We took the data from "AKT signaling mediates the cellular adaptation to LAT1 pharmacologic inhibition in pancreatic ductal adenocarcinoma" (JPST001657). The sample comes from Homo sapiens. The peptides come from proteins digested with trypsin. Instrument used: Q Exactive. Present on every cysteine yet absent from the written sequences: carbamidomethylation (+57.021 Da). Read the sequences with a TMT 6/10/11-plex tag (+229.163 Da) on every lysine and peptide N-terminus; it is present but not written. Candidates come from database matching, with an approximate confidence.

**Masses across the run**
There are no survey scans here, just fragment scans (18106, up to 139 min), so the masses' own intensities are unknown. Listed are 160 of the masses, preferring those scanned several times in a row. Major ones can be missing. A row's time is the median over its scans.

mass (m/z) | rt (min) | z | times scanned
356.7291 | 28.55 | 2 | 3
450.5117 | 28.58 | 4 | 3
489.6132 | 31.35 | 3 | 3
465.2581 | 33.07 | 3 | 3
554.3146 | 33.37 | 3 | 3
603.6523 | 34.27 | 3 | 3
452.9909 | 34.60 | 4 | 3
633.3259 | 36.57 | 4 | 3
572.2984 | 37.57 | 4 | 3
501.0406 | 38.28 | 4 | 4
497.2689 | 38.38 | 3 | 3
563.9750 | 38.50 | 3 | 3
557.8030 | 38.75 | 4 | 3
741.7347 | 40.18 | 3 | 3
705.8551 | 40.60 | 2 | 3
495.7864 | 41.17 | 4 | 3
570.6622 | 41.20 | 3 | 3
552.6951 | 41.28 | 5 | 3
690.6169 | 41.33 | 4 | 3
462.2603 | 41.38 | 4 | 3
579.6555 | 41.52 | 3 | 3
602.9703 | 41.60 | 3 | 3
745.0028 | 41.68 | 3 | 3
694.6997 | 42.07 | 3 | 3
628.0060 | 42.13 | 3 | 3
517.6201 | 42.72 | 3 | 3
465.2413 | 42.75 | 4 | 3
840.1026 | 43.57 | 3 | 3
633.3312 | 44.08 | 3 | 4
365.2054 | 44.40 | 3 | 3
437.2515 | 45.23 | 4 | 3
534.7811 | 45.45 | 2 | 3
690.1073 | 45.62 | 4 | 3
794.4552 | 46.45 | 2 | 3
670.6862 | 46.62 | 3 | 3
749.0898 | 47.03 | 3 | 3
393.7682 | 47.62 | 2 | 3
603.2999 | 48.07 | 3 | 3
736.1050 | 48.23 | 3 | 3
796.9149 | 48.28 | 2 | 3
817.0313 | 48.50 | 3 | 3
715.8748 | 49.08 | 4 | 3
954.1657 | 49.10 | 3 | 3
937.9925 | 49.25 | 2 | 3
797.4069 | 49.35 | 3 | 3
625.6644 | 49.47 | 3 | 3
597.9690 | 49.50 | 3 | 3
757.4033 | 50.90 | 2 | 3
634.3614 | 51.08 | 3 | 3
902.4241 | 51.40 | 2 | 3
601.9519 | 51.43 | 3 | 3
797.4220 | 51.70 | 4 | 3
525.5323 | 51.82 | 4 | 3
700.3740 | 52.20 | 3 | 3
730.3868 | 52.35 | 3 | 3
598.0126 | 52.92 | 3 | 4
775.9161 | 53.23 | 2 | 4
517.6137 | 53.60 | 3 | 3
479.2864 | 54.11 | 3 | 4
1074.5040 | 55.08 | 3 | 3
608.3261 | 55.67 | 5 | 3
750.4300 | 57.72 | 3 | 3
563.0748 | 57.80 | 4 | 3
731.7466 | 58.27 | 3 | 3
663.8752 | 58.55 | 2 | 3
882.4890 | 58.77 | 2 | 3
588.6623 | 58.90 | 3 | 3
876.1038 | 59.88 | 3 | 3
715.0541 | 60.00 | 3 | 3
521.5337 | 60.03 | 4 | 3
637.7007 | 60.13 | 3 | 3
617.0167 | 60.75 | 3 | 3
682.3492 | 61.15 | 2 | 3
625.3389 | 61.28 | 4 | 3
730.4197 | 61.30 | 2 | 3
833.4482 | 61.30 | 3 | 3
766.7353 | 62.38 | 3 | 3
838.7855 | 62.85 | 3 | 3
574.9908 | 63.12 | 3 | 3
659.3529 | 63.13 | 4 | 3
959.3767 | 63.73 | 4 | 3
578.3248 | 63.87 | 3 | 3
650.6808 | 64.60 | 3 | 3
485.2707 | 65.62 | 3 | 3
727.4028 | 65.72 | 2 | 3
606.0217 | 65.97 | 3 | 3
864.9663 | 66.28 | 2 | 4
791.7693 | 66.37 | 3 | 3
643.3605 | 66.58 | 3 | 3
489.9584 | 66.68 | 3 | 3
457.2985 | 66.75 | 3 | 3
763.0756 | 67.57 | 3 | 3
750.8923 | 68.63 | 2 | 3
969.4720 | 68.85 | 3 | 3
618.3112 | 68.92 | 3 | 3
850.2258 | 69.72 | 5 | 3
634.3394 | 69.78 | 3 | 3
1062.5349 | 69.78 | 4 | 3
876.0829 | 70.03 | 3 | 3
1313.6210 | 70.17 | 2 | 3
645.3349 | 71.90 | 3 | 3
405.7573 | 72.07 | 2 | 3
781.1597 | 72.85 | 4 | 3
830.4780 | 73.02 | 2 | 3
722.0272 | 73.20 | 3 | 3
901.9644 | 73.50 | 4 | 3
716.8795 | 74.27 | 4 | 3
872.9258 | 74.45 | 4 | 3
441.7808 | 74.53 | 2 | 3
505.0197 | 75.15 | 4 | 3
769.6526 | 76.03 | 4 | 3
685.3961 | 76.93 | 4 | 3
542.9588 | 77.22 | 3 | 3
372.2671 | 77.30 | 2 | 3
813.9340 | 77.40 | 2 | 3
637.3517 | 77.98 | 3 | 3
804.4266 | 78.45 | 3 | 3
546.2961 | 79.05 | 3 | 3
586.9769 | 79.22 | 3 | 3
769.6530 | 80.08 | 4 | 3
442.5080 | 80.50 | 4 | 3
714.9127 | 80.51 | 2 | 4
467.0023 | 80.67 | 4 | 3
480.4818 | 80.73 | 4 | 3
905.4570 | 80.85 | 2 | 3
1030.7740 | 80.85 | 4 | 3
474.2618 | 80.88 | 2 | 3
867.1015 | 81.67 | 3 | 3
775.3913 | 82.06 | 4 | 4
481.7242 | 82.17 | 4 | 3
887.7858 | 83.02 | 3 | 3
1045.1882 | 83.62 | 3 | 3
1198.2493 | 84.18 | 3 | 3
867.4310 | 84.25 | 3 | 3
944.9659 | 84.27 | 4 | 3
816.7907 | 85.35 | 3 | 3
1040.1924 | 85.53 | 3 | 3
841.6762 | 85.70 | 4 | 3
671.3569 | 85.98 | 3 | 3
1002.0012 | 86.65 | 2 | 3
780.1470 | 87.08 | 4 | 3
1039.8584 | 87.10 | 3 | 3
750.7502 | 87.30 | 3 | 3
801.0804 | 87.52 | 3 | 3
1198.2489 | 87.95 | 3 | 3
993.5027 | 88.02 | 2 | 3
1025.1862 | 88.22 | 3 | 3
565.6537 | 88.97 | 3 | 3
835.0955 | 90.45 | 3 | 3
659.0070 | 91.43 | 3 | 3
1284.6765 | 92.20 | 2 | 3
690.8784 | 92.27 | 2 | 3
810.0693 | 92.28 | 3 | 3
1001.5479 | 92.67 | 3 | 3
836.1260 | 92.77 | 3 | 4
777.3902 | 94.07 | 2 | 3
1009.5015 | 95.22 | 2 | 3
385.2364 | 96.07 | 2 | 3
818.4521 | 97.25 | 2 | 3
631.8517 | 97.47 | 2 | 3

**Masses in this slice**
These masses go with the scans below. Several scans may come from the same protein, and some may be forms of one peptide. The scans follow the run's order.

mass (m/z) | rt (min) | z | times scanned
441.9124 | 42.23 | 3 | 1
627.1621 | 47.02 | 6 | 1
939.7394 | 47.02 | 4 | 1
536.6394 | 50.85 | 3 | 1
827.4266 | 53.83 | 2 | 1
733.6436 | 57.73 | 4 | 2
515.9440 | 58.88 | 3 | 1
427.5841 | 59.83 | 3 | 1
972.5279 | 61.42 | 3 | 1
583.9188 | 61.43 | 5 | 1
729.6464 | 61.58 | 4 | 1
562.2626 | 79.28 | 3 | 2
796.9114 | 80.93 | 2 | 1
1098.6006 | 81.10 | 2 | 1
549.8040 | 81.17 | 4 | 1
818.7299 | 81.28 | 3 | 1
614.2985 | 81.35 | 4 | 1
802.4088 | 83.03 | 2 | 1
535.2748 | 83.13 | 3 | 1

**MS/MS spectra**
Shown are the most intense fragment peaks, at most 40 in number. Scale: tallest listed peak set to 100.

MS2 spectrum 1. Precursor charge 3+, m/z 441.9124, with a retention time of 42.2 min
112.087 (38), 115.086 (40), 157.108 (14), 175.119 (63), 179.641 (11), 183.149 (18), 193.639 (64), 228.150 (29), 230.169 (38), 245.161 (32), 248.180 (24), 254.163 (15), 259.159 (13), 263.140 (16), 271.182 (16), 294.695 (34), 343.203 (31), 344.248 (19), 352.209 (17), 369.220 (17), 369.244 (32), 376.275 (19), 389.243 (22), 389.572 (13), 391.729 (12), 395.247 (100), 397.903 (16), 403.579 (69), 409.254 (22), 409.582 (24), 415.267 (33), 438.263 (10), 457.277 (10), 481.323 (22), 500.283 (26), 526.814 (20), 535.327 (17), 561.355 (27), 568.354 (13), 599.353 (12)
Sequences that fit: {"RMVS(ph)PLRR": "uncertain, 50%"}
Peak assignments: 193.639 is b1(2+), 175.119 is y1, 112.087 is Imm-R-NH3, 230.169 is tag ion, 343.203 is b4-H3PO4(2+), 500.283 is b2-NH3, 409.254 is prec-H3PO4(3+), 271.182 is y4(2+), 157.108 is y1-H2O, 259.159 is b2(2+), 599.353 is b3-NH3, 391.729 is b5-H3PO4(2+)

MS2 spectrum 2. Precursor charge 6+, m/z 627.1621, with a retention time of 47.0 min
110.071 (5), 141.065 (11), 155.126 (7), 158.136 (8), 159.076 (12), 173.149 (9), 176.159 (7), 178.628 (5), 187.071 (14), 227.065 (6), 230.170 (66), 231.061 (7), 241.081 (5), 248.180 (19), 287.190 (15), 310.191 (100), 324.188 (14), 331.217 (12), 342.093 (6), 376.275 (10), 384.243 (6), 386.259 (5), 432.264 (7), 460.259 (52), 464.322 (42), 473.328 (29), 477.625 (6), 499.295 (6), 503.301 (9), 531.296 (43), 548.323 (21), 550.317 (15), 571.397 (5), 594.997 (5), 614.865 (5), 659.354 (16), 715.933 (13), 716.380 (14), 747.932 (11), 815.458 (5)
Sequences that fit: {"TEAQGEEDDAEGQDQDKKS(ph)PKPK selected as M+2": "favoured, 80%"}
Peak assignments: 230.170 is tag ion, 460.259 is b2, 531.296 is b3, 464.322 is y4(2+), 473.328 is y2, 659.354 is b4, 716.380 is b5, 331.217 is b1, 376.275 is y1, 503.301 is a3, 432.264 is a2

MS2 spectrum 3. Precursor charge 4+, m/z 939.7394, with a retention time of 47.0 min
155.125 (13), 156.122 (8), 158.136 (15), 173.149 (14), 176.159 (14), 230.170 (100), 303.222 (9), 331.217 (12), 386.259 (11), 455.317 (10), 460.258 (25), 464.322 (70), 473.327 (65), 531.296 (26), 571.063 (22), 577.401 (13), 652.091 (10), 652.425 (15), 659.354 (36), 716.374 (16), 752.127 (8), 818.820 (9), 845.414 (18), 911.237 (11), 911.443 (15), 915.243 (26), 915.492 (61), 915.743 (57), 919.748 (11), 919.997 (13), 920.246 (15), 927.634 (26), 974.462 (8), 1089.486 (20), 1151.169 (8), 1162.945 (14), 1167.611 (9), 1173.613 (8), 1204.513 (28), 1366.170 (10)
Sequences that fit: {"TEAQGEEDDAEGQDQDKKS(ph)PKPK": "secure, 99%"}
Peak assignments: 230.170 is tag ion, 464.322 is y4(2+), 473.327 is y2, 915.492 is prec-H3PO4(4+) iso1, 915.743 is prec-H3PO4(4+) iso2, 659.354 is b4, 1204.513 is b9, 927.634 is y4, 915.243 is prec-H3PO4(4+), 531.296 is b3, 460.258 is b2, 1089.486 is b8, 845.414 is b6, 716.374 is b5, 331.217 is b1, 455.317 is y2-H2O, 1366.170 is b19-H3PO4(2+), 303.222 is a1, 974.462 is b7

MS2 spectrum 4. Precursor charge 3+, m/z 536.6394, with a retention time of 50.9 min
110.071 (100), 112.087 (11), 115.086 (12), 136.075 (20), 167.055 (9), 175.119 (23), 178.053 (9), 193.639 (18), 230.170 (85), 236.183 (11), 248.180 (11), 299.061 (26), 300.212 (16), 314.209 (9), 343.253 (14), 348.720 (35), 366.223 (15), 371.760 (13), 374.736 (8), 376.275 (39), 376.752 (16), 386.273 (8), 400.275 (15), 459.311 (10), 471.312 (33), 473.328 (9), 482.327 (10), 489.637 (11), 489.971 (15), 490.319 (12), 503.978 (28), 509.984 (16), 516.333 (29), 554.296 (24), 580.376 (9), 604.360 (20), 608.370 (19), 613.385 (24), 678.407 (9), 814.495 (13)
Sequences that fit: {"RIQS(ph)PLNNK": "secure, 99%"}
Peak assignments: 230.170 is tag ion, 376.275 is y1, 348.720 is b4-H3PO4(2+), 503.978 is prec-H3PO4(3+), 604.360 is y3, 193.639 is b1(2+), 814.495 is y5, 490.319 is y2, 112.087 is Imm-R-NH3, 482.327 is b2-NH3, 314.209 is b3(2+), 386.273 is b1

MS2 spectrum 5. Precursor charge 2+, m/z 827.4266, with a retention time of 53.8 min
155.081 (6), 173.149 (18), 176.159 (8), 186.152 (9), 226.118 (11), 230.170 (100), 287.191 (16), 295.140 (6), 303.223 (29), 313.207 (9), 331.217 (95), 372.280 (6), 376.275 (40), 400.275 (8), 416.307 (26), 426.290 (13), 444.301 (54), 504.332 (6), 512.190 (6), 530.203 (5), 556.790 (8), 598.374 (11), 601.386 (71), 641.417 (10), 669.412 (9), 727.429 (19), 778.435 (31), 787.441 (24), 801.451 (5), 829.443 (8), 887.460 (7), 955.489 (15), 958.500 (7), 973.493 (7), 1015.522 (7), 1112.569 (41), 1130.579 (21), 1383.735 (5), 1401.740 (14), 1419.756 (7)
Sequences that fit: {"TLPGACGS(ph)PQK": "secure, 99%"}
Peak assignments: 230.170 is tag ion, 331.217 is b1, 601.386 is y3, 444.301 is b2, 1112.569 is y9-H3PO4, 376.275 is y1, 778.435 is prec-H3PO4(2+), 303.223 is a1, 416.307 is a2, 727.429 is y5-H3PO4, 955.489 is b8-H3PO4, 426.290 is b2-H2O, 598.374 is b4, 226.118 is internal PQ, 641.417 is a5, 669.412 is b5, 829.443 is b6, 556.790 is y9-H3PO4(2+), 887.460 is y6-H3PO4, 1015.522 is y8-H3PO4, 958.500 is y7-H3PO4, 155.081 is internal PG, 504.332 is y2, 801.451 is a6

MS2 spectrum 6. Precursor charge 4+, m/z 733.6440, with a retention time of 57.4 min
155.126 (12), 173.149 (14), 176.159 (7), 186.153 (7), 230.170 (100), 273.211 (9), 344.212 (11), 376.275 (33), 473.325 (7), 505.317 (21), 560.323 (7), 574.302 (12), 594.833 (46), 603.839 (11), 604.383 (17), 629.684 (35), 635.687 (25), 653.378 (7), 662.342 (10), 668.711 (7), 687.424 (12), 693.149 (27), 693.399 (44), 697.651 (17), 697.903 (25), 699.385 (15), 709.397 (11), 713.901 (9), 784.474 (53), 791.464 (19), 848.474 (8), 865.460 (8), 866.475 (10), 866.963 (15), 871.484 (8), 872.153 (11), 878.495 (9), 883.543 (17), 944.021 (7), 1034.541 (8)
Sequences that fit: {"NTETSKS(ph)PEKDVPM(ox)VEK": "probable, 95%"}
Peak assignments: 230.170 is tag ion, 784.474 is y5-CH4SO, 594.833 is b7-H3PO4(2+), 376.275 is y1, 505.317 is y2, 883.543 is y6-CH4SO, 604.383 is y3, 699.385 is internal PEKD, 574.302 is b3, 687.424 is y4-CH4SO, 344.212 is b1, 662.342 is b11(3+), 848.474 is y5, 560.323 is b6(2+), 944.021 is b11-H3PO4(2+)

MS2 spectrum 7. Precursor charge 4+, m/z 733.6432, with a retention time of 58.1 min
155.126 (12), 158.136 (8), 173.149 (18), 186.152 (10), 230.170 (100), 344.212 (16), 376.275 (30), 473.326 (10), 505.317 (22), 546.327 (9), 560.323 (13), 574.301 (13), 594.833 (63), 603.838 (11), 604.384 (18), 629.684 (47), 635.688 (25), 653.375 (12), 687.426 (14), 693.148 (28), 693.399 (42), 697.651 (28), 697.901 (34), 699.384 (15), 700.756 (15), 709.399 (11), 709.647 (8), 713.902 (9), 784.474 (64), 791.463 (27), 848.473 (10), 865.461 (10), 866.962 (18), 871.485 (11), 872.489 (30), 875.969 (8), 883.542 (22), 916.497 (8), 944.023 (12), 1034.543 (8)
Same precursor as scan 6. The peaks in common include that scan's b1, b3, b6(2+), y1, y2, y3 and y5.
Sequences that fit: {"NTETSKS(ph)PEKDVPM(ox)VEK": "probable, 95%"}
Peak assignments: 230.170 is tag ion, 784.474 is y5-CH4SO, 594.833 is b7-H3PO4(2+), 376.275 is y1, 505.317 is y2, 883.542 is y6-CH4SO, 604.384 is y3, 344.212 is b1, 699.384 is internal PEKD, 687.426 is y4-CH4SO, 560.323 is b6(2+), 574.301 is b3, 944.023 is b11-H3PO4(2+), 848.473 is y5

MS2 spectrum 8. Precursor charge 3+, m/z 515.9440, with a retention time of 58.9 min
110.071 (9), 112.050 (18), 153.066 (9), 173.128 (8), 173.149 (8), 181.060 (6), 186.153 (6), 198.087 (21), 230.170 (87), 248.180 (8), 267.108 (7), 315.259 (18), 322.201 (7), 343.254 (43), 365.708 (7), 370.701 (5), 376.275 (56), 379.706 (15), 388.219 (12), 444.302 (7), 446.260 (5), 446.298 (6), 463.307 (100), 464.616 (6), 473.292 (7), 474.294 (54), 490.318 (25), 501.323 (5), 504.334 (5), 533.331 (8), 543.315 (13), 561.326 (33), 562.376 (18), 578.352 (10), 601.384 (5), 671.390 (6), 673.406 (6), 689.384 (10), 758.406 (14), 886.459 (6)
Sequences that fit: {"IMSQS(ph)QVSK": "secure, 99%"}
Peak assignments: 463.307 is y2, 230.170 is tag ion, 376.275 is y1, 474.294 is b2, 343.254 is b1, 561.326 is b3, 315.259 is a1, 562.376 is y3, 758.406 is b5-H3PO4, 543.315 is b3-H2O, 689.384 is b4, 533.331 is a3, 673.406 is y4-NH3, 886.459 is b6-H3PO4, 446.298 is a2

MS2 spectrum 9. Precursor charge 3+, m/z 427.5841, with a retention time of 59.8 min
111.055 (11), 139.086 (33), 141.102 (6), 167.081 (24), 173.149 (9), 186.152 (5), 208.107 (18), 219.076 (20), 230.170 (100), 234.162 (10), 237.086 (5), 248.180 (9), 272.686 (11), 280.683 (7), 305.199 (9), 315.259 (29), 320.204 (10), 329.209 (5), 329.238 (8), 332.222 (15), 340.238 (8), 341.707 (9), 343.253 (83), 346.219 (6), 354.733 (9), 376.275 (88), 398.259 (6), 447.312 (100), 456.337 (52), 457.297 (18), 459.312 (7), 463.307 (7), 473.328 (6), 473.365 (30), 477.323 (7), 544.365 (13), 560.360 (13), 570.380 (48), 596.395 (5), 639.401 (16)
Sequences that fit: {"LLNS(ph)PAK": "secure, 99%"}
Peak assignments: 230.170 is tag ion, 447.312 is y2, 376.275 is y1, 343.253 is b1, 456.337 is b2, 570.380 is b3, 315.259 is a1, 639.401 is b4-H3PO4, 544.365 is y3, 272.686 is y3(2+)

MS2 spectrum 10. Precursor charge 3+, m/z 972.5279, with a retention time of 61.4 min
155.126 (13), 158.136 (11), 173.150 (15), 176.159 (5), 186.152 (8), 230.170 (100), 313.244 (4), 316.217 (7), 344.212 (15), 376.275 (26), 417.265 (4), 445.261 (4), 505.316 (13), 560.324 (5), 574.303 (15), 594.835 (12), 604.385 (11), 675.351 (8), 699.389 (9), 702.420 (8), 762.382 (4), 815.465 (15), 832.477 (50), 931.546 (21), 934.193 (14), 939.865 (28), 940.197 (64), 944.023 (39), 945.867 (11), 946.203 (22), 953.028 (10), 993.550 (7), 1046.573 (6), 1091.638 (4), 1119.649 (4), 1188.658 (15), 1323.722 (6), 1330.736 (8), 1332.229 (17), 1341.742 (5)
Relative to scan 7, this peptide measures about 15.98 Da lighter. Recurring here: that scan's b1, b3, b6(2+), y1, y2 and y3. Shifted by that mass: that scan's y5 to 832.477.
Sequences that fit: {"NTETSKS(ph)PEKDVPMVEK": "secure, 99%"}
Peak assignments: 230.170 is tag ion, 940.197 is prec-H3PO4(3+) iso1, 832.477 is y5, 944.023 is b11-H3PO4(2+), 939.865 is prec-H3PO4(3+), 376.275 is y1, 931.546 is y6, 1188.658 is b7-H3PO4, 344.212 is b1, 815.465 is y10(2+), 574.303 is b3, 505.316 is y2, 594.835 is b7-H3PO4(2+), 604.385 is y3, 699.389 is internal PEKD, 675.351 is b4, 702.420 is y8(2+), 993.550 is b12-H3PO4(2+), 316.217 is a1, 1046.573 is y7, 560.324 is b6(2+), 417.265 is a2, 445.261 is b2, 762.382 is b5, 1119.649 is b6, 1091.638 is a6

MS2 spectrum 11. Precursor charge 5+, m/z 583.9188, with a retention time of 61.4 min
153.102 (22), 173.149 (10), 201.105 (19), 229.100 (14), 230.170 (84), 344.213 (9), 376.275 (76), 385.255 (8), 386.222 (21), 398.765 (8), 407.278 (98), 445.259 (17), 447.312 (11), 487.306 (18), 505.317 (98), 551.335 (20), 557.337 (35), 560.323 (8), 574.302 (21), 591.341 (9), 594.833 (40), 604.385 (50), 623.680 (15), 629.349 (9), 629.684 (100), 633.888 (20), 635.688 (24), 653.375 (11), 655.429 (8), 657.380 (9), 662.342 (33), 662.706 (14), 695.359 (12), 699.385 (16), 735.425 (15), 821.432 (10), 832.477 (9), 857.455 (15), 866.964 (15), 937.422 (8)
The same neutral mass as scan 10, in a different charge state and at about the same time. Shared peaks include scan 10's b1, b2, b3, b6(2+), y1, y2, y3 and y5.
Sequences that fit: {"NTETSKS(ph)PEKDVPMVEK": "probable, 95%"}
Peak assignments: 505.317 is y2, 230.170 is tag ion, 376.275 is y1, 604.385 is y3, 594.833 is b7-H3PO4(2+), 662.342 is b11(3+), 574.302 is b3, 487.306 is y2-H2O, 445.259 is b2, 699.385 is internal PEKD, 735.425 is y4, 695.359 is b12(3+), 344.213 is b1, 832.477 is y5, 560.323 is b6(2+)

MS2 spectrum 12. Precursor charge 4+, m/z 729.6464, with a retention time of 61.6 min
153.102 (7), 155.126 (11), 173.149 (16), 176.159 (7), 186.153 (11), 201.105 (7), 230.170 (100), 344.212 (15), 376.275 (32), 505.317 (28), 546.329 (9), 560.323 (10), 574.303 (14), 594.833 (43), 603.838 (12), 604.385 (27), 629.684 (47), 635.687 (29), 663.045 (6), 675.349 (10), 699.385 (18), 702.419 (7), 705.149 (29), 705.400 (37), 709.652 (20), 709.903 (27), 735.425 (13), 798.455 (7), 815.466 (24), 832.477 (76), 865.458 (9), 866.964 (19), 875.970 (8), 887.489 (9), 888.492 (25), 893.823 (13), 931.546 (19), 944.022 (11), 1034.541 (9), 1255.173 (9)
The same neutral mass as scan 11, in a different charge state and at about the same time. Recurring here: that scan's b1, b3, b6(2+), y1, y2, y3, y4 and y5.
Sequences that fit: {"NTETSKS(ph)PEKDVPMVEK": "secure, 98%"}
Peak assignments: 230.170 is tag ion, 832.477 is y5, 594.833 is b7-H3PO4(2+), 705.400 is prec-H3PO4(4+) iso1, 376.275 is y1, 705.149 is prec-H3PO4(4+), 505.317 is y2, 604.385 is y3, 815.466 is y10(2+), 931.546 is y6, 699.385 is internal PEKD, 344.212 is b1, 574.303 is b3, 735.425 is y4, 944.022 is b11-H3PO4(2+), 560.323 is b6(2+), 675.349 is b4, 798.455 is internal PEKDV, 702.419 is y8(2+)

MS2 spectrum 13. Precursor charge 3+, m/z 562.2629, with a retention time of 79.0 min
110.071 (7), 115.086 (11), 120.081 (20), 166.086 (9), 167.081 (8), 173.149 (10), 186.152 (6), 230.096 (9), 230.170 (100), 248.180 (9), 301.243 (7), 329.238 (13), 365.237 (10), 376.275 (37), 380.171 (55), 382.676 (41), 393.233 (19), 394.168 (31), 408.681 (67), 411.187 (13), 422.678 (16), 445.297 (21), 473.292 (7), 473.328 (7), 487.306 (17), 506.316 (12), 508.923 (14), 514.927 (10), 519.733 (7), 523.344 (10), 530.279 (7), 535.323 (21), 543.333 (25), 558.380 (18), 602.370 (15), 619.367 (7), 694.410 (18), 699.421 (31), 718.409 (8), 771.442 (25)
Sequences that fit: no confident match

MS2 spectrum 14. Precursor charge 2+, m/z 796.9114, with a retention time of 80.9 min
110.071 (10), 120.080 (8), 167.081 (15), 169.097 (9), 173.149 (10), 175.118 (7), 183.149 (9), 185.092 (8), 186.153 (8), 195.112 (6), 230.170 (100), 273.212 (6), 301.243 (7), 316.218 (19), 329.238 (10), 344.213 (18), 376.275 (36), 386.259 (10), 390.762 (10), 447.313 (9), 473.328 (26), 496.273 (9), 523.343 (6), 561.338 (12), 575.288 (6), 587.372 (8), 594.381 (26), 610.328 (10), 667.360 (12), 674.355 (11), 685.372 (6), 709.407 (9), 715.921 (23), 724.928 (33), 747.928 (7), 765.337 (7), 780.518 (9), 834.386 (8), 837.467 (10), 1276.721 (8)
Sequences that fit: {"NM(ox)S(ph)IIDAFK": "secure, 99%"}
Peak assignments: 230.170 is tag ion, 376.275 is y1, 594.381 is y3, 316.218 is a1, 344.213 is b1, 709.407 is y4, 120.080 is Imm-F, 747.928 is prec-H3PO4(2+), 523.343 is y2

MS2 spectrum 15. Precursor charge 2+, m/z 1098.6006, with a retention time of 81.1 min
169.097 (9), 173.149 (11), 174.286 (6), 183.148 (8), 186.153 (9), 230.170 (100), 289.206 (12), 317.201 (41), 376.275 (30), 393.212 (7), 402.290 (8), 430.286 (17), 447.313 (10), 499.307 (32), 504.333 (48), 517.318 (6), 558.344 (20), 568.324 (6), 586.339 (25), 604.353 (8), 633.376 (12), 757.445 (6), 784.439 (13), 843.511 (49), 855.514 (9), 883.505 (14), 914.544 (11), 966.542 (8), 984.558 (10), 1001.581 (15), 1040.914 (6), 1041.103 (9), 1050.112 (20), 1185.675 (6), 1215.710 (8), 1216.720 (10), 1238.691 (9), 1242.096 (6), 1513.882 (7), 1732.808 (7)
Sequences that fit: {"SLSSPT(ph)VTLSAPLEGAK": "uncertain, 60%", "SLSS(ph)PTVTLSAPLEGAK": "outside chance, 35%"}
Same sequence; the site is what is uncertain.
Peak assignments, assuming the first: 230.170 is tag ion, 843.511 is y6, 504.333 is y3, 317.201 is b1, 499.307 is b3-H2O, 376.275 is y1, 586.339 is b4-H2O, 430.286 is b2, 1001.581 is y8, 883.505 is b7-H3PO4, 784.439 is b6-H3PO4, 633.376 is y4, 289.206 is a1, 914.544 is y7, 1216.720 is y10 iso1, 447.313 is y2, 984.558 is b8-H3PO4, 169.097 is internal AP, 402.290 is a2, 604.353 is b4, 1215.710 is y10, 517.318 is b3

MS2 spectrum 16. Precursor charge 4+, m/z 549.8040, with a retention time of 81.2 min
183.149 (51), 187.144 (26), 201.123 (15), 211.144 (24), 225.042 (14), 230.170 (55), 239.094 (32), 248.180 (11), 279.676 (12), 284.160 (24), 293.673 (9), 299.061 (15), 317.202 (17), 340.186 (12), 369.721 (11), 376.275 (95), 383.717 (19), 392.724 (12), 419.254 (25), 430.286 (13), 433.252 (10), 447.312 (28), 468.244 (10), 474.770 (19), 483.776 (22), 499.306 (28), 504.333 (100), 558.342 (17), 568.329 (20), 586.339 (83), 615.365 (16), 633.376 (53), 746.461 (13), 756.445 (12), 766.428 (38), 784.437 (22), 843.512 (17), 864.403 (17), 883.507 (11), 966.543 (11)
Sequences that fit: {"SLSS(ph)PTVTLSAPLEGAK": "uncertain, 50%", "SLS(ph)SPTVTLSAPLEGAK": "uncertain, 45%"}
Same sequence; the site is what is uncertain.
Peak assignments, assuming the first: 504.333 is y3, 376.275 is y1, 586.339 is b4-H3PO4, 230.170 is tag ion, 633.376 is y4, 183.149 is internal PL-CO, 499.306 is b3-H2O, 447.312 is y2, 211.144 is internal PL, 784.437 is b6-H3PO4, 317.202 is b1, 864.403 is b6-H2O, 843.512 is y6, 615.365 is y4-H2O, 201.123 is internal LS, 430.286 is b2, 746.461 is y5, 340.186 is internal PLE, 883.507 is b7-H3PO4, 468.244 is internal PLEGA

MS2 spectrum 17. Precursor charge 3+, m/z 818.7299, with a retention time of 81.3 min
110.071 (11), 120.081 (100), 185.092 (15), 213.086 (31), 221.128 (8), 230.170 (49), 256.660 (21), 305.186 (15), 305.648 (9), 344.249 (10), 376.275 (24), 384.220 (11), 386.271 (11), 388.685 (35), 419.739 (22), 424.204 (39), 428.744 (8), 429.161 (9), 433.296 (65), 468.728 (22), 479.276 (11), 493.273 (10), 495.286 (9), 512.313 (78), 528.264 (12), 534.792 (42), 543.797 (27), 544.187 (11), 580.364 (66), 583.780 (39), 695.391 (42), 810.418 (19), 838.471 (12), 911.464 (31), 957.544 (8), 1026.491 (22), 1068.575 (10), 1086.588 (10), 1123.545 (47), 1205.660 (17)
Sequences that fit: {"RGS(ph)PSAAFTFPDTDDFGK": "secure, 99%"}
Peak assignments: 120.081 is Imm-F, 512.313 is b3-H3PO4, 580.364 is y3, 433.296 is y2, 230.170 is tag ion, 1123.545 is y8, 695.391 is y4, 583.780 is b9-H2O(2+), 424.204 is b6-H2O(2+), 388.685 is b5-H2O(2+), 213.086 is internal PD, 911.464 is y6, 543.797 is b9-H3PO4(2+), 376.275 is y1, 468.728 is b7(2+), 1026.491 is y7, 419.739 is b7-H3PO4(2+), 256.660 is b3-H3PO4(2+), 810.418 is y5, 185.092 is internal PS, 305.186 is b4-H3PO4(2+), 838.471 is b7-H3PO4, 384.220 is b6-H3PO4(2+), 544.187 is internal PDTDD, 386.271 is b1, 493.273 is b8-H3PO4(2+), 1086.588 is b9-H3PO4, 429.161 is internal PDTD, 305.648 is b3(2+)

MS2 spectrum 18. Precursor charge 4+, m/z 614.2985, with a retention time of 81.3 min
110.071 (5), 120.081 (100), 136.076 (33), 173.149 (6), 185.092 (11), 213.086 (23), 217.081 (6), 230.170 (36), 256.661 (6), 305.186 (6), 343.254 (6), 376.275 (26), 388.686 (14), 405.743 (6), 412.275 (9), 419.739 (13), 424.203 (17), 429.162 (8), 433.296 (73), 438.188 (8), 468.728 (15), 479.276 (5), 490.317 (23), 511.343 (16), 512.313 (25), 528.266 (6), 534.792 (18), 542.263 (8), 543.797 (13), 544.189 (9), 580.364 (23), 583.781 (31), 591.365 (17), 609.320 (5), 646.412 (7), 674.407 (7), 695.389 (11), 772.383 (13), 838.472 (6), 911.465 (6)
The same neutral mass as scan 17, at another charge and at about the same time. Shared peaks include that scan's b7(2+), y1, y2, y3, y4 and y6.
Sequences that fit: {"RGS(ph)PSAAFTFPDTDDFGK": "secure, 99%"}
Peak assignments: 120.081 is Imm-F, 433.296 is y2, 230.170 is tag ion, 583.781 is b9-H2O(2+), 376.275 is y1, 512.313 is b3-H3PO4, 213.086 is internal PD, 580.364 is y3, 424.203 is b6-H2O(2+), 468.728 is b7(2+), 388.686 is b5-H2O(2+), 543.797 is b9-H3PO4(2+), 419.739 is b7-H3PO4(2+), 185.092 is internal PS, 695.389 is y4, 544.189 is internal PDTDD, 542.263 is b8(2+), 429.162 is internal PDTD, 256.661 is b3-H3PO4(2+), 305.186 is b4-H3PO4(2+), 838.472 is b7-H3PO4, 217.081 is internal DT, 911.465 is y6

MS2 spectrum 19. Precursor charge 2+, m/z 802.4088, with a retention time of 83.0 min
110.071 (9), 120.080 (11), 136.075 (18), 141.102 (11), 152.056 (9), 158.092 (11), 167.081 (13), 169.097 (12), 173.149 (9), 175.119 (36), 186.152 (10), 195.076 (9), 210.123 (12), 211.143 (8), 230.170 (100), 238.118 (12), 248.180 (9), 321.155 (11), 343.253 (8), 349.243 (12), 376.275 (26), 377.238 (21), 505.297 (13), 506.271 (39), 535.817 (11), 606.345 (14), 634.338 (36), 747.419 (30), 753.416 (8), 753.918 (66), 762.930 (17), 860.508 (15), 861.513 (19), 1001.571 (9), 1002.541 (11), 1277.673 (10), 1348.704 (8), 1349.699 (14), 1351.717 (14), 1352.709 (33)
Sequences that fit: {"FQELLAS(ph)PAYR": "secure, 99%"}
Peak assignments: 230.170 is tag ion, 506.271 is y4, 634.338 is b3, 175.119 is y1, 747.419 is b4, 377.238 is b1, 136.075 is Imm-Y, 860.508 is b5, 606.345 is a3, 505.297 is b2, 349.243 is a1, 321.155 is y2-NH3, 158.092 is y1-NH3, 120.080 is Imm-F, 753.416 is prec-H3PO4(2+)

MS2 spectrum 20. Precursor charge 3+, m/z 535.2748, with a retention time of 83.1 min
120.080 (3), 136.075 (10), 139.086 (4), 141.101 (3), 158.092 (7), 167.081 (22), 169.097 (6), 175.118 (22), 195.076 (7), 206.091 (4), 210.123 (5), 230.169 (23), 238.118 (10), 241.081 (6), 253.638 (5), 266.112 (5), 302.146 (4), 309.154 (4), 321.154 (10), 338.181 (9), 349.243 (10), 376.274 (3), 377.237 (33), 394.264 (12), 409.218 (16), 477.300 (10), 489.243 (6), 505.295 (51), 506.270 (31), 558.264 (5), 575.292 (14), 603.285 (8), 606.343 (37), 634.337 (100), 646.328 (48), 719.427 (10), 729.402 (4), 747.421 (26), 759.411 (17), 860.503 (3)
The same neutral mass as scan 19, in a different charge state and at about the same time. The peaks in common include scan 19's b1, b2, b3, b4, b5, y1 and y4.
Sequences that fit: {"FQELLAS(ph)PAYR": "secure, 99%"}
Peak assignments: 634.337 is b3, 505.295 is b2, 646.328 is y6-H3PO4, 606.343 is a3, 377.237 is b1, 506.270 is y4, 747.421 is b4, 230.169 is tag ion, 175.118 is y1, 759.411 is y7-H3PO4, 409.218 is y3, 575.292 is y5-H3PO4, 719.427 is a4, 321.154 is y2-NH3, 349.243 is a1, 136.075 is Imm-Y, 477.300 is a2, 338.181 is y2, 158.092 is y1-NH3, 169.097 is internal PA, 489.243 is y4-NH3, 253.638 is y4(2+), 141.101 is internal PA-CO, 120.080 is Imm-F, 860.503 is b5

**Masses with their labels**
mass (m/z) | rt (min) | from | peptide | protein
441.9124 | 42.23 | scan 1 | RMVS(ph)PLRR (uncertain) | CRTC2, if the peptide is right
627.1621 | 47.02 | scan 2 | TEAQGEEDDAEGQDQDKKS(ph)PKPK selected as M+2 (uncertain) | AP3D1 (or a close relative), if the peptide is right
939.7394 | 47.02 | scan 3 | TEAQGEEDDAEGQDQDKKS(ph)PKPK | AP3D1 (or a close relative)
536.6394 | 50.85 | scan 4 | RIQS(ph)PLNNK | REV1
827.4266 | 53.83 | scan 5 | TLPGACGS(ph)PQK | REV1
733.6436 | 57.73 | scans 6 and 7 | NTETSKS(ph)PEKDVPM(ox)VEK | AP3D1 (or a close relative)
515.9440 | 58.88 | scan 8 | IMSQS(ph)QVSK | MRE11
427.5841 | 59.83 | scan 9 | LLNS(ph)PAK | REV1
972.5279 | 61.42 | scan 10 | NTETSKS(ph)PEKDVPMVEK | AP3D1 (or a close relative)
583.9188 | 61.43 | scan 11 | NTETSKS(ph)PEKDVPMVEK | AP3D1 (or a close relative)
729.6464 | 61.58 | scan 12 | NTETSKS(ph)PEKDVPMVEK | AP3D1 (or a close relative)
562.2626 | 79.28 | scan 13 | no label | -
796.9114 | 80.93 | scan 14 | NM(ox)S(ph)IIDAFK | MRE11
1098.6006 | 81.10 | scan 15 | SLSSPT(ph)VTLSAPLEGAK (site uncertain) | NEDD4L
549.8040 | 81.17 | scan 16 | SLSS(ph)PTVTLSAPLEGAK (site uncertain) | NEDD4L
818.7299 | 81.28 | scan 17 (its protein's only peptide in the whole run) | RGS(ph)PSAAFTFPDTDDFGK | TTC7A (rests on one peptide)
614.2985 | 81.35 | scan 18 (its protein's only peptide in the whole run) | RGS(ph)PSAAFTFPDTDDFGK | TTC7A (rests on one peptide)
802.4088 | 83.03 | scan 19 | FQELLAS(ph)PAYR | SLX9
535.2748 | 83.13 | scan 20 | FQELLAS(ph)PAYR | SLX9

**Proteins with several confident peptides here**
- Scans 3, 6, 7, 10, 11 and 12: 2 peptides of Isoform 2 of AP-3 complex subunit delta-1 (AP3D1, O14617-2). These scans cover residues 732-748 and 810-832 of its 1112 residues. Each could also come from a close relative. Scan 2 may belong here too.
- Scans 4, 5 and 9: 3 peptides of DNA repair protein REV1 (REV1, Q9UBZ9). These scans cover residues 1085-1111 of its 1251 residues.
- Scans 8 and 14: 2 peptides of Double-strand break repair protein MRE11 (MRE11, P49959). These scans cover residues 617-625 and 674-682 of its 708 residues.